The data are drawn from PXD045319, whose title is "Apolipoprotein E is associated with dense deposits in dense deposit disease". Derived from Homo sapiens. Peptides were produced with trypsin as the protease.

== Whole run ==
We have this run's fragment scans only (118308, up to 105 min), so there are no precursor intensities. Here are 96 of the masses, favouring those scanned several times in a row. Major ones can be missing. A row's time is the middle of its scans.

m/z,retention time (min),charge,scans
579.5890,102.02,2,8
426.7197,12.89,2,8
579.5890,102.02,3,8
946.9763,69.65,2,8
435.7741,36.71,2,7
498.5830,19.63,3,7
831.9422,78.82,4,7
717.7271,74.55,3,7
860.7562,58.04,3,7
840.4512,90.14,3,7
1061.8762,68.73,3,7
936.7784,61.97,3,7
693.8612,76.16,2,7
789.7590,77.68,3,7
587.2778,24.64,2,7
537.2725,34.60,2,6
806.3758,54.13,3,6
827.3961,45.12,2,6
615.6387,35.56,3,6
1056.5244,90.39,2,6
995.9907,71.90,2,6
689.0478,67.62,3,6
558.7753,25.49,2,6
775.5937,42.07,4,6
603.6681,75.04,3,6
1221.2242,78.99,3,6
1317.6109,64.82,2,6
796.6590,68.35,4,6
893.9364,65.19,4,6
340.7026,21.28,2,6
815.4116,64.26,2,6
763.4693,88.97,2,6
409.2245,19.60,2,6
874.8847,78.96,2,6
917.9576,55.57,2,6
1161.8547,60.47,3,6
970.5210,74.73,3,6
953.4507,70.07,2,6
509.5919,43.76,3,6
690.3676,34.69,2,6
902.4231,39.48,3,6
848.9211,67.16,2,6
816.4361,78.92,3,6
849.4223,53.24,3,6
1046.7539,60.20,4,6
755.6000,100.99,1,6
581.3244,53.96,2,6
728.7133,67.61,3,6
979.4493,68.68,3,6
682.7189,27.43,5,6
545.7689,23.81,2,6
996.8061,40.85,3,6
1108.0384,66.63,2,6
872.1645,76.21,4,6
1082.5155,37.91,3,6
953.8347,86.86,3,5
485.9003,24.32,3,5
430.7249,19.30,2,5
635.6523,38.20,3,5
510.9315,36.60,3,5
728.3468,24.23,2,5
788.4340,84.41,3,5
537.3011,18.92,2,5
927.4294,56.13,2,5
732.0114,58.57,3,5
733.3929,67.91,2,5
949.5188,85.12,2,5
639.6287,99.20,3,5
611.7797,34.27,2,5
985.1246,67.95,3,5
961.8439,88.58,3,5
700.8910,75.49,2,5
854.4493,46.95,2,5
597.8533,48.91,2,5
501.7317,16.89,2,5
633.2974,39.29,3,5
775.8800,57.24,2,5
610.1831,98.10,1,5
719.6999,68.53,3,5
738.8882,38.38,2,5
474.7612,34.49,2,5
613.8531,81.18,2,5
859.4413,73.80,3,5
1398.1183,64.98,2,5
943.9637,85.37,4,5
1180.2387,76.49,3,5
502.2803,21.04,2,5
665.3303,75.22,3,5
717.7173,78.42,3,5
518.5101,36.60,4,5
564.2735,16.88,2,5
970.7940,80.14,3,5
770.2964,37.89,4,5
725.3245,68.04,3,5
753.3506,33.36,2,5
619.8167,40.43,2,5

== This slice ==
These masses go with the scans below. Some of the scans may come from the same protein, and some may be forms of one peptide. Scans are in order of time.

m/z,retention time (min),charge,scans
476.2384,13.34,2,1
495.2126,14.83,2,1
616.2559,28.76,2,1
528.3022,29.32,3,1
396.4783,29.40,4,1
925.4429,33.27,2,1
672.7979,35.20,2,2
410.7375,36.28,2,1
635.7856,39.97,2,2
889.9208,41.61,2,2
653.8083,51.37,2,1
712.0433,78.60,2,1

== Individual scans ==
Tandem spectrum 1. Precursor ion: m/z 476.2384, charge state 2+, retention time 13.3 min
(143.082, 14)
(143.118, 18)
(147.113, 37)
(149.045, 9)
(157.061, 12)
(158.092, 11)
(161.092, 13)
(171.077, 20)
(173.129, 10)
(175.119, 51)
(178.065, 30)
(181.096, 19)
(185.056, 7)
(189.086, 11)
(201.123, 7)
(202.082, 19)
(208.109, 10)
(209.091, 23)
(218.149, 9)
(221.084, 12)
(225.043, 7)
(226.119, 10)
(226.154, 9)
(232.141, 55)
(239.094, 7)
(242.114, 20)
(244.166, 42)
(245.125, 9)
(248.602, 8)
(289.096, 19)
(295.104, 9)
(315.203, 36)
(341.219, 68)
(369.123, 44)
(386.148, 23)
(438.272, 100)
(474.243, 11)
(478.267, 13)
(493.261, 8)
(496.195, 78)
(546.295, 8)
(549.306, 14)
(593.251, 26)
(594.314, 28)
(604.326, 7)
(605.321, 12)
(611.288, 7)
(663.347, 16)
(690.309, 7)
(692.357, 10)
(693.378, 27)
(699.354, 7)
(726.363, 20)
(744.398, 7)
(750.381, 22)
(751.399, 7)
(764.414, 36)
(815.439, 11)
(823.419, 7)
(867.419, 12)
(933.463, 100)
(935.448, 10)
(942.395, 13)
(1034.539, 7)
Identified fragments: 147.11 [y1], 244.17 [y2], 341.22 [y3], 438.27 [y4], 726.36 [y6], 823.42 [y7], 226.12 [b2], 386.15 [b3], 226.15 [y2-H2O], 549.31 [y5-NH3], 208.11 [b2-H2O], 209.09 [b2-NH3], 369.12 [b3-NH3], 496.20 [b4-H2O], 593.25 [b5-H2O], 690.31 [b6-H2O]
Best hit: QPC(cam)QPPPK
Assignment confidence: 0.99
Could also be: none in contention
From: Small proline-rich protein 5 (SPRR5, A0A1B0GTR4)
Another precursor seems to contribute: STAVTTSSAK, charge 2, m/z 476.75; its peaks: 189.09 [b2], 218.15 [y2], 493.26 [y5], 594.31 [y6], 693.38 [y7], 764.41 [y8]

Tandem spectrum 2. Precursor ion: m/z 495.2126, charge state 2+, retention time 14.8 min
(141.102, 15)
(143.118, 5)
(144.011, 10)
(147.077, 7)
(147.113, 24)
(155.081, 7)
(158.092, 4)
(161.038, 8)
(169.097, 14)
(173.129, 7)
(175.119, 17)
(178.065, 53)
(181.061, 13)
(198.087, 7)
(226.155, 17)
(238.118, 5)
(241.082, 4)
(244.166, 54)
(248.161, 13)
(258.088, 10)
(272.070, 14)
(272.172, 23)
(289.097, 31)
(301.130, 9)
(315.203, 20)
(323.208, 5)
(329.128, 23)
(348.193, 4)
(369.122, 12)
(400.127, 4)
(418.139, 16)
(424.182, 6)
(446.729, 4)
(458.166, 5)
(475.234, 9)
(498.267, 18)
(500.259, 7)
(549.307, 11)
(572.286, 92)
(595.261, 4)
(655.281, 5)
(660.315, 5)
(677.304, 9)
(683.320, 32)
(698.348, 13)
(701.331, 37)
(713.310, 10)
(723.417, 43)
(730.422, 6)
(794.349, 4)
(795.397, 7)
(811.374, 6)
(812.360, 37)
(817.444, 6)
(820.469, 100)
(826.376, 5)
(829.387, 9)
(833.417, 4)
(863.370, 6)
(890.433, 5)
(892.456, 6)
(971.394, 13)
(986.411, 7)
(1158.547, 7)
Identified fragments: 147.11 [y1], 244.17 [y2], 315.20 [y3], 475.23 [y4], 238.12 [y4^2], 572.29 [y5], 701.33 [y6], 829.39 [y7], 289.10 [b2], 418.14 [b3], 226.16 [y2-H2O], 683.32 [y6-H2O], 811.37 [y7-H2O], 812.36 [y7-NH3], 272.07 [b2-NH3], 400.13 [b3-H2O], 329.13 [int(PC(cam)A)]
Best hit: C(cam)QEPC(cam)APK
Assignment confidence: 0.99
Could also be: none in contention
From: Small proline-rich protein 5 (SPRR5, A0A1B0GTR4)

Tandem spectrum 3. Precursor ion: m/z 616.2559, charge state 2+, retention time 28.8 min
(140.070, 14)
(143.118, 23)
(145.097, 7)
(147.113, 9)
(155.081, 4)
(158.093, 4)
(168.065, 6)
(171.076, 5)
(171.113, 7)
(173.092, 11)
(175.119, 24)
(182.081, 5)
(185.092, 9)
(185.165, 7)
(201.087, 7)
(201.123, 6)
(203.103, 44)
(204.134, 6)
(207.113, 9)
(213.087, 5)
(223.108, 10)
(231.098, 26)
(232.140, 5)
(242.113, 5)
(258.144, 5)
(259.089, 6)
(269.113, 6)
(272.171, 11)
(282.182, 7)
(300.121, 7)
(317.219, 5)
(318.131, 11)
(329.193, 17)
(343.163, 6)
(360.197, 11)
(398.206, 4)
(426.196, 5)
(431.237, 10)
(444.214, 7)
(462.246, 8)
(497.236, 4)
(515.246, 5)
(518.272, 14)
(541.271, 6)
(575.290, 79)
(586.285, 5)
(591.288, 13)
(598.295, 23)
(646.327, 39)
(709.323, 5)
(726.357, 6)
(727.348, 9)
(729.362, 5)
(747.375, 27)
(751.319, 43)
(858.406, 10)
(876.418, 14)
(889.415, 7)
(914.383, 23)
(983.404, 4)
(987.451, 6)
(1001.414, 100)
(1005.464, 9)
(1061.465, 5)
Identified fragments: 175.12 [y1], 462.25 [y3], 591.29 [y4], 751.32 [y5], 914.38 [y6], 1001.41 [y7], 231.10 [b2], 318.13 [b3], 158.09 [y1-NH3], 983.40 [y7-H2O], 213.09 [b2-H2O], 300.12 [b3-H2O], 203.10 [a2]
Best hit: TESYC(cam)ETWR
Assignment confidence: 0.99
Could also be: none in contention
From: Collagen alpha-1(XVIII) chain (COL18A1, P39060)

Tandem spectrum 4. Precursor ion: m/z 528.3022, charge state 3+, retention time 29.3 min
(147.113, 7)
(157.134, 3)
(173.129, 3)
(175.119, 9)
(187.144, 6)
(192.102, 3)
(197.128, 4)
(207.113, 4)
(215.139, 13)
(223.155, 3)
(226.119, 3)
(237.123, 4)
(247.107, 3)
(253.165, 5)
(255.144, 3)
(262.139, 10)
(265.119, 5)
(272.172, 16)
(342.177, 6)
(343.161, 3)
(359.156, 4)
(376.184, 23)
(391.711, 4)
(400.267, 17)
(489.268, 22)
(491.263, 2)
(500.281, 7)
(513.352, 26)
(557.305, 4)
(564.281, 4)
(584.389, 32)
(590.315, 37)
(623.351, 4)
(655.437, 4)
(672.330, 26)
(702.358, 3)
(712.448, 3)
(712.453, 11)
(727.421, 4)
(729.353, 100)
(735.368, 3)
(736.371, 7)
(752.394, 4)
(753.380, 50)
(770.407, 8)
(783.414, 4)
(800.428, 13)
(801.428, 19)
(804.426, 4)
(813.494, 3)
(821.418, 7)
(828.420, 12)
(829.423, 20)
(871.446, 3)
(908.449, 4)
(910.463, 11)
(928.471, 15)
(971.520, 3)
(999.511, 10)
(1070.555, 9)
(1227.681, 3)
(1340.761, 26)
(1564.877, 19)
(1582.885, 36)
Identified fragments: 175.12 [y1], 272.17 [y2], 400.27 [y3], 513.35 [y4], 584.39 [y5], 712.45 [y7], 813.49 [y8], 1227.68 [y11], 1340.76 [y12], 727.42 [y13^2], 770.41 [b6], 871.45 [b7], 928.47 [b8], 999.51 [b9], 1070.56 [b10], 255.14 [y2-NH3], 623.35 [b5-H2O], 752.39 [b6-H2O], 753.38 [b6-NH3], 910.46 [b8-H2O], 215.14 [a2], 971.52 [a9], 1582.89 [parent], 359.16 [int(ETGA)]
Best hit: ELLREETGAALKPR
Assignment confidence: 0.99
Could also be: none in contention
From: Collagen alpha-1(XVIII) chain (COL18A1, P39060)
Another precursor seems to contribute: LRTEGDGVYTLNDK, charge 3, m/z 527.60; its peaks: 147.11 [y1], 262.14 [y2], 376.18 [y3], 489.27 [y4], 500.28 [b4], 557.31 [b5], 590.32 [y5], 672.33 [b6], 729.35 [b7], 828.42 [b8]

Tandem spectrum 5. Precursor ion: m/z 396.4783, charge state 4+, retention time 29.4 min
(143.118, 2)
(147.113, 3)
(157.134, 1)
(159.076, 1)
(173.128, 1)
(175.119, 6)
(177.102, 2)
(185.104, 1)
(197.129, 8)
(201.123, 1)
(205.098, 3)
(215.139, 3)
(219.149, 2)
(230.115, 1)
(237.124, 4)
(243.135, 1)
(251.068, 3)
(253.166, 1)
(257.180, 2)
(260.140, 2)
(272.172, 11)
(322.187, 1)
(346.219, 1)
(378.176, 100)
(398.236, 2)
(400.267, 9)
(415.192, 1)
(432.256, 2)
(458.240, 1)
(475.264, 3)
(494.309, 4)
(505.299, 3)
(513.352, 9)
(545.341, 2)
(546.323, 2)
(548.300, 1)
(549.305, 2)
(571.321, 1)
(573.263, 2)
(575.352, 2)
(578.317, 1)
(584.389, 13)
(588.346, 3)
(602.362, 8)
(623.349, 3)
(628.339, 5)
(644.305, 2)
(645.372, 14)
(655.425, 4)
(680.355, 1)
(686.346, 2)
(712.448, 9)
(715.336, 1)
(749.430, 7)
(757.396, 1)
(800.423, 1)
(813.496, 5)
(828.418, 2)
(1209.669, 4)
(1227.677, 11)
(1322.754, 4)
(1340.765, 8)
Same neutral mass as scan 4, in a different charge state and at about the same time. The peaks in common include that scan's y2, y3, y4, y5, y7, y8, y11 and y12.
Identified fragments: 175.12 [y1], 272.17 [y2], 400.27 [y3], 513.35 [y4], 257.18 [y4^2], 584.39 [y5], 655.43 [y6], 219.15 [y6^3], 712.45 [y7], 813.50 [y8], 1227.68 [y11], 1340.77 [y12], 243.14 [b2], 1209.67 [y11-H2O], 1322.75 [y12-H2O], 494.31 [b4-H2O], 623.35 [b5-H2O], 215.14 [a2], 230.12 [int(TGA)], 415.19 [int(REE)]
Best hit: ELLREETGAALKPR
Assignment confidence: 0.99
Could also be: none in contention
From: Collagen alpha-1(XVIII) chain (COL18A1, P39060)

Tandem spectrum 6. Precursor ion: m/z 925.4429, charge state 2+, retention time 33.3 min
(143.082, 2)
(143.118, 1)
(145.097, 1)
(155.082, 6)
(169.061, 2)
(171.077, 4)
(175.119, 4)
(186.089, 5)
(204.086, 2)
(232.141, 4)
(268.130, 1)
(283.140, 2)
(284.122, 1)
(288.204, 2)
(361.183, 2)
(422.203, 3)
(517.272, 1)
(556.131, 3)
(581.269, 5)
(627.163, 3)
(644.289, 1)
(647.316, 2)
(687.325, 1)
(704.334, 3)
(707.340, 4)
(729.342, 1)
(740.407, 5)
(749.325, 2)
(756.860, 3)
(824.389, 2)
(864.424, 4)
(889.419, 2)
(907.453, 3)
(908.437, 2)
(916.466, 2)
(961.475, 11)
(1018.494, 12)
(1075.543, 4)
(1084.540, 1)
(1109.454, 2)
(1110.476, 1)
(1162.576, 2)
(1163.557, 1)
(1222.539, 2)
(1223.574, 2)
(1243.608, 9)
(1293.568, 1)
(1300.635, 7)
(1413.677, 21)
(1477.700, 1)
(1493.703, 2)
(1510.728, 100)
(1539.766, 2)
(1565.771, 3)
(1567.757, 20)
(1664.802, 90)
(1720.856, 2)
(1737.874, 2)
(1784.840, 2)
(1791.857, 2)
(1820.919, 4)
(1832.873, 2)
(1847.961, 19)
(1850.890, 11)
Identified fragments: 175.12 [y1], 232.14 [y2], 361.18 [y3], 581.27 [y5], 864.42 [y8], 961.48 [y9], 1018.49 [y10], 1243.61 [y12], 1300.64 [y13], 1413.68 [y14], 707.34 [y14^2], 1510.73 [y15], 1567.76 [y16], 1664.80 [y17], 186.09 [b2], 283.14 [b3], 704.33 [b8], 889.42 [b10], 1493.70 [y15-NH3], 824.39 [y17-NH3^2], 169.06 [b2-NH3], 143.08 [int(P(ox)G-CO)], 155.08 [int(PG)], 171.08 [int(P(ox)G)], 268.13 [int(GPP(ox))], 422.20 [int(PGPP(ox)G)]
Best hit: GQPGPP(ox)GPQGPP(ox)GIGYEGR
Assignment confidence: 0.75
Could also be: none in contention
From: Collagen alpha-1(XVIII) chain (COL18A1, P39060), if the peptide is right

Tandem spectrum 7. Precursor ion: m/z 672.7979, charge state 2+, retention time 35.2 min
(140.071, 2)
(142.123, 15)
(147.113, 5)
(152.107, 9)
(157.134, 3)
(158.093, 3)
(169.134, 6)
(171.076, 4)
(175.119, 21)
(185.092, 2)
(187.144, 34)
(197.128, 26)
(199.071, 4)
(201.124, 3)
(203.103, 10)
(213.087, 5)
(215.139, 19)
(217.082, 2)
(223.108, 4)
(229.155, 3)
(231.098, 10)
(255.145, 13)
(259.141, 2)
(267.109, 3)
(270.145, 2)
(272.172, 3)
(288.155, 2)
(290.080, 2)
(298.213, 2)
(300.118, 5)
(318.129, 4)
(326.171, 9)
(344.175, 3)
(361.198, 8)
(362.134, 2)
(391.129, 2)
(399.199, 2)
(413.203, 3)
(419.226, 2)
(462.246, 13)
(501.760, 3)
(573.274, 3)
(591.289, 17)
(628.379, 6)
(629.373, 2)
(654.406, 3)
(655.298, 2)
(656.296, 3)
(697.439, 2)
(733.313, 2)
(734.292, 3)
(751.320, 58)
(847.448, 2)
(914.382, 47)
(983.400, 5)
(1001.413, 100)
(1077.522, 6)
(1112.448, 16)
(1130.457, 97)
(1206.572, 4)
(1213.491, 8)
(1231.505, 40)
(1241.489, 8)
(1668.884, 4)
Compared with scan 3, this peptide measures about 113.08 Da heavier. Recurring here: that scan's y1, y3, y4, y5, y6 and y7.
Identified fragments: 175.12 [y1], 361.20 [y2], 462.25 [y3], 591.29 [y4], 751.32 [y5], 914.38 [y6], 1001.41 [y7], 1130.46 [y8], 1231.51 [y9], 215.14 [b2], 158.09 [y1-NH3], 344.18 [y2-NH3], 573.27 [y4-H2O], 733.31 [y5-H2O], 734.29 [y5-NH3], 983.40 [y7-H2O], 1112.45 [y8-H2O], 1213.49 [y9-H2O], 197.13 [b2-H2O], 326.17 [b3-H2O], 413.20 [b4-H2O], 187.14 [a2], 199.07 [int(ES-H2O)], 203.10 [int(TE-CO)], 213.09 [int(TE-H2O)], 217.08 [int(ES)], 231.10 [int(TE)], 290.08 [int(C(cam)E)], 300.12 [int(TES-H2O)], 318.13 [int(TES)], 391.13 [int(C(cam)ET)]
Best hit: LTESYC(cam)ETWR
Assignment confidence: 0.99
Could also be: none in contention
From: Collagen alpha-1(XVIII) chain (COL18A1, P39060)

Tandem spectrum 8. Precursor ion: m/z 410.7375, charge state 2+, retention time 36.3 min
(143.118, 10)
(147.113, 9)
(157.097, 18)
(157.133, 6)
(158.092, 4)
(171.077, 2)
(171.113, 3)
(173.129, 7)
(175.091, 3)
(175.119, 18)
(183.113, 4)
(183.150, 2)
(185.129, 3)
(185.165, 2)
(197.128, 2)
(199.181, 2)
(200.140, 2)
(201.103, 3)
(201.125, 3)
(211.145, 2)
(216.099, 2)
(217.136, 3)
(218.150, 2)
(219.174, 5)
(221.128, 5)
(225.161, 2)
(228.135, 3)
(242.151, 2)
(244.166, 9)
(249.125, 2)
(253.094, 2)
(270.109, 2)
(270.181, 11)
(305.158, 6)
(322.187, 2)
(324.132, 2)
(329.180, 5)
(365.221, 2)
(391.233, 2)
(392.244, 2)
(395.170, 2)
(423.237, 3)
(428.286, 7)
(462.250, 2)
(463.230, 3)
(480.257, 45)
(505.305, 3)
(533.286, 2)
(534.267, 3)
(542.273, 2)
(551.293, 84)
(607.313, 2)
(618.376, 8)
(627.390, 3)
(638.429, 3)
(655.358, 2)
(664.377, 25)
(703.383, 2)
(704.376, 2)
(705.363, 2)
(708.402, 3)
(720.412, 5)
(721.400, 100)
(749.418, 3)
Identified fragments: 175.12 [y1], 322.19 [y2], 423.24 [y3], 480.26 [y4], 551.29 [y5], 664.38 [y6], 721.40 [y7], 157.10 [b2], 270.18 [b3], 158.09 [y1-NH3], 305.16 [y2-NH3], 462.25 [y4-H2O], 463.23 [y4-NH3], 533.29 [y5-H2O], 534.27 [y5-NH3], 703.38 [y7-H2O], 704.38 [y7-NH3], 143.12 [int(GL-CO)], 157.13 [int(LA-CO)], 171.11 [int(GL)], 185.13 [int(LA)], 221.13 [int(TF-CO)], 242.15 [int(GLA)], 249.13 [int(TF)]
Best hit: VGLAGTFR
Assignment confidence: 0.99
Could also be: none in contention
From: Collagen alpha-1(XVIII) chain (COL18A1, P39060)

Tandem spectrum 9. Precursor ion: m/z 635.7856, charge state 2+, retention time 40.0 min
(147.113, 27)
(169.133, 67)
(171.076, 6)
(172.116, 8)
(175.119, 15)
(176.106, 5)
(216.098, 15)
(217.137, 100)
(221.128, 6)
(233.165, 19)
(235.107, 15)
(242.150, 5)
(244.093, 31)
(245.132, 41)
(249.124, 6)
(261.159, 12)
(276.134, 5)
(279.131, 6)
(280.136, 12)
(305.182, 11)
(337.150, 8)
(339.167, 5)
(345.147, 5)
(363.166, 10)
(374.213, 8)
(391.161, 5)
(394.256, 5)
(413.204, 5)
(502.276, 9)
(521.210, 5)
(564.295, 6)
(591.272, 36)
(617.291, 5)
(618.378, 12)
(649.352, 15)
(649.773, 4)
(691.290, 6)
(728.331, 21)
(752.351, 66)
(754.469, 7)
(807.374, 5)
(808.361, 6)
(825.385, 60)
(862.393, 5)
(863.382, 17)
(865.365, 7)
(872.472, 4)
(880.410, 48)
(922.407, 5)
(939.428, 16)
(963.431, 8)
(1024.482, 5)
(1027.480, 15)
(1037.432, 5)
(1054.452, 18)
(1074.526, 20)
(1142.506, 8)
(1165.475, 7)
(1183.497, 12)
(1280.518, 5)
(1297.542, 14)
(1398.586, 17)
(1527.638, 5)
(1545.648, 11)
Identified fragments: 175.12 [y1], 374.21 [y3], 502.28 [y4], 752.35 [y6], 880.41 [y7], 1027.48 [y8], 1142.51 [y9], 244.09 [b3], 391.16 [b4], 863.38 [y7-NH3], 216.10 [a3], 363.17 [a4]
Best hit: GADFQCFQQAR
Assignment confidence: 0.99
Could also be: none in contention
From: Collagen alpha-1(XVIII) chain (COL18A1, P39060)

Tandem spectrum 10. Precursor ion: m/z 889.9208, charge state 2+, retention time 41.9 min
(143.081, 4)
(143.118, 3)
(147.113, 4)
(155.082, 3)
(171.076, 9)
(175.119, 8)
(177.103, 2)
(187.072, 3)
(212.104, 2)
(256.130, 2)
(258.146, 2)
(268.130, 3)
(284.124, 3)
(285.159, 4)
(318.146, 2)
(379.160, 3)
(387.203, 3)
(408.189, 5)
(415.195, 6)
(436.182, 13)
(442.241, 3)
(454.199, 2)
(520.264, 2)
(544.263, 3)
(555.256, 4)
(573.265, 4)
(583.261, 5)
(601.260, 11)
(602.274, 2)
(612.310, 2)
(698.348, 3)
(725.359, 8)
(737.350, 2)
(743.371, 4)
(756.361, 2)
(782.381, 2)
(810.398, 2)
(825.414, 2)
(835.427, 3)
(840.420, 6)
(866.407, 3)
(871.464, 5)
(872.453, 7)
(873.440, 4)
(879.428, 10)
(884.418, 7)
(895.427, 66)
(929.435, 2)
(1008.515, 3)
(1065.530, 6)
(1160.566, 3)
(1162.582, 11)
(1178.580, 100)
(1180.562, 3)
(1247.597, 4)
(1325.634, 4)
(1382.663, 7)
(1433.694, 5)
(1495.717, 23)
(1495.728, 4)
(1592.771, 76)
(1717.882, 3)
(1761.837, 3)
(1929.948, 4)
Identified fragments: 175.12 [y1], 442.24 [y4], 612.31 [y6], 725.36 [y7], 782.38 [y8], 895.43 [y9], 1008.52 [y10], 1065.53 [y11], 1178.58 [y12], 1382.66 [y14], 1495.72 [y15], 1592.77 [y16], 187.07 [b2], 284.12 [b3], 454.20 [b5], 601.26 [b6], 884.42 [b9], 379.16 [b4-H2O], 436.18 [b5-H2O], 866.41 [b9-H2O], 256.13 [a3], 573.27 [a6], 143.08 [int(P(ox)G-CO)], 155.08 [int(GP)], 171.08 [int(P(ox)G)], 268.13 [int(GPP(ox))], 318.15 [int(P(ox)GF)], 415.20 [int(PP(ox)GF)]
Best hit: EGPP(ox)GFP(ox)GLP(ox)GP(ox)P(ox)GPP(ox)GR
Assignment confidence: 0.70
Could also be: none in contention
From: Collagen alpha-1(XVIII) chain (COL18A1, P39060), if the peptide is right

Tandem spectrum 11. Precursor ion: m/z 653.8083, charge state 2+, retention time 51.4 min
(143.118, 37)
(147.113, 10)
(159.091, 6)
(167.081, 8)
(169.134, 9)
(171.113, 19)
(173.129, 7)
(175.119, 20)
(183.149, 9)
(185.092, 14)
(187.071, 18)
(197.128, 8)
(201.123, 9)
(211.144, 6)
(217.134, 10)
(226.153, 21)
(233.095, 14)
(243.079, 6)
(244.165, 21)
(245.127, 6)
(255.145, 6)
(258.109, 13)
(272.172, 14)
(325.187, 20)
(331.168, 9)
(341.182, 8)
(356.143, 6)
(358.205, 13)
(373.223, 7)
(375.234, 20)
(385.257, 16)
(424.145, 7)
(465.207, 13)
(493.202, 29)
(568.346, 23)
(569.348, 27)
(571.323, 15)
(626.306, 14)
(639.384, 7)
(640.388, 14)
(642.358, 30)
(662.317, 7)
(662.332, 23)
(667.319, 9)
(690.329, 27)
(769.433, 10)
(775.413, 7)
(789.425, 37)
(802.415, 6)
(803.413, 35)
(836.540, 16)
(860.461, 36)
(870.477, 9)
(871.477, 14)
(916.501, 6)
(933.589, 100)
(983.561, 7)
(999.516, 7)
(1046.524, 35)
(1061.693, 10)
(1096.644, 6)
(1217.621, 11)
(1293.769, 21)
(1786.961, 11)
Identified fragments: 175.12 [y1], 272.17 [y2], 385.26 [y3], 571.32 [y5], 642.36 [y6], 789.43 [y7], 860.46 [y8], 1046.52 [y10], 255.15 [y2-NH3], 243.08 [b2-H2O], 233.10 [a2], 258.11 [int(GEA)]
Best hit: EMGEAFAADIPR
Assignment confidence: 0.99
Could also be: none in contention
From: AP-2 complex subunit alpha-1 (AP2A1, O95782)

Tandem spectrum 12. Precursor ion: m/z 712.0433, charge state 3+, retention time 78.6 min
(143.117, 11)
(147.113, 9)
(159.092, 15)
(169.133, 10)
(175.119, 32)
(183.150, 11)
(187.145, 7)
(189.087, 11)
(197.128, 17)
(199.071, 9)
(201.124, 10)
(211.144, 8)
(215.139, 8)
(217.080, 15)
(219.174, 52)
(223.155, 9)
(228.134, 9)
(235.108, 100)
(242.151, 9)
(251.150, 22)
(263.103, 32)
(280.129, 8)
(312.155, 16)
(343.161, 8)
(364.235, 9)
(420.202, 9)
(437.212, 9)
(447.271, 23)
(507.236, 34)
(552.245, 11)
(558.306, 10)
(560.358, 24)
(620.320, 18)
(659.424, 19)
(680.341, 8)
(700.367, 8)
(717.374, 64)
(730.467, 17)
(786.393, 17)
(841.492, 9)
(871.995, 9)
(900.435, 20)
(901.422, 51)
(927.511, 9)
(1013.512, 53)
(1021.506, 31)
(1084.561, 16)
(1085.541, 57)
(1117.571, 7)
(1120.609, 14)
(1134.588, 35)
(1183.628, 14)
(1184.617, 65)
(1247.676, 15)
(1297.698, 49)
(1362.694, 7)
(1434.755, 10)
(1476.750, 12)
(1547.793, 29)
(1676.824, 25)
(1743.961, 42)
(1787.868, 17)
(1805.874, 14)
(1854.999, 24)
Identified fragments: 175.12 [y1], 420.20 [y4], 507.24 [y5], 620.32 [y6], 717.37 [y7], 901.42 [y9], 1085.54 [y11], 1184.62 [y12], 1297.70 [y13], 1434.76 [y14], 1743.96 [y17], 263.10 [b2], 700.37 [b6], 1120.61 [b10], 786.39 [y8-H2O], 1855.00 [y18-NH3], 927.51 [y18-H2O^2], 235.11 [a2], 169.13 [int(PV-CO)], 183.15 [int(PL-CO)], 197.13 [int(PV)], 201.12 [int(LS)], 211.14 [int(PL)], 223.16 [int(LH-CO)], 251.15 [int(LH)], 364.24 [int(LHL)], 447.27 [int(PVLH)], 560.36 [int(PVLHL)], 659.42 [int(PVLHLV)]
Best hit: DFQPVLHLVALN(-nh3)SPLSGGMR
Assignment confidence: 0.75
Could also be: none in contention
From: Collagen alpha-1(XVIII) chain (COL18A1, P39060), if the peptide is right

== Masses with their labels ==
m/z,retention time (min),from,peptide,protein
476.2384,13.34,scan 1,QPC(cam)QPPPK,SPRR5
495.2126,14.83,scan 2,C(cam)QEPC(cam)APK,SPRR5
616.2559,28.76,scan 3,TESYC(cam)ETWR,COL18A1
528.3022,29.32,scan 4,ELLREETGAALKPR,COL18A1
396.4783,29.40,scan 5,ELLREETGAALKPR,COL18A1
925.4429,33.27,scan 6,GQPGPP(ox)GPQGPP(ox)GIGYEGR (uncertain),"COL18A1, if the peptide is right"
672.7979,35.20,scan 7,LTESYC(cam)ETWR,COL18A1
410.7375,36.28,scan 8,VGLAGTFR,COL18A1
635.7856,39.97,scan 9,GADFQCFQQAR,COL18A1
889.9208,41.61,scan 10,EGPP(ox)GFP(ox)GLP(ox)GP(ox)P(ox)GPP(ox)GR (uncertain),"COL18A1, if the peptide is right"
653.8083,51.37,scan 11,EMGEAFAADIPR,AP2A1
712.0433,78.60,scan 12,DFQPVLHLVALN(-nh3)SPLSGGMR (uncertain),"COL18A1, if the peptide is right"

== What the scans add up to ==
- Scans 1 and 2: 2 peptides of Small proline-rich protein 5 (SPRR5, A0A1B0GTR4). These scans cover residues 80-95 of its 108 residues.
- Scans 3, 4, 5, 7, 8 and 9: 5 peptides of Collagen alpha-1(XVIII) chain (COL18A1, P39060). These scans cover residues 675-688, 1599-1609, 1611-1618 and 1701-1710 of its 1754 residues. Scans 6, 10 and 12 may belong here too.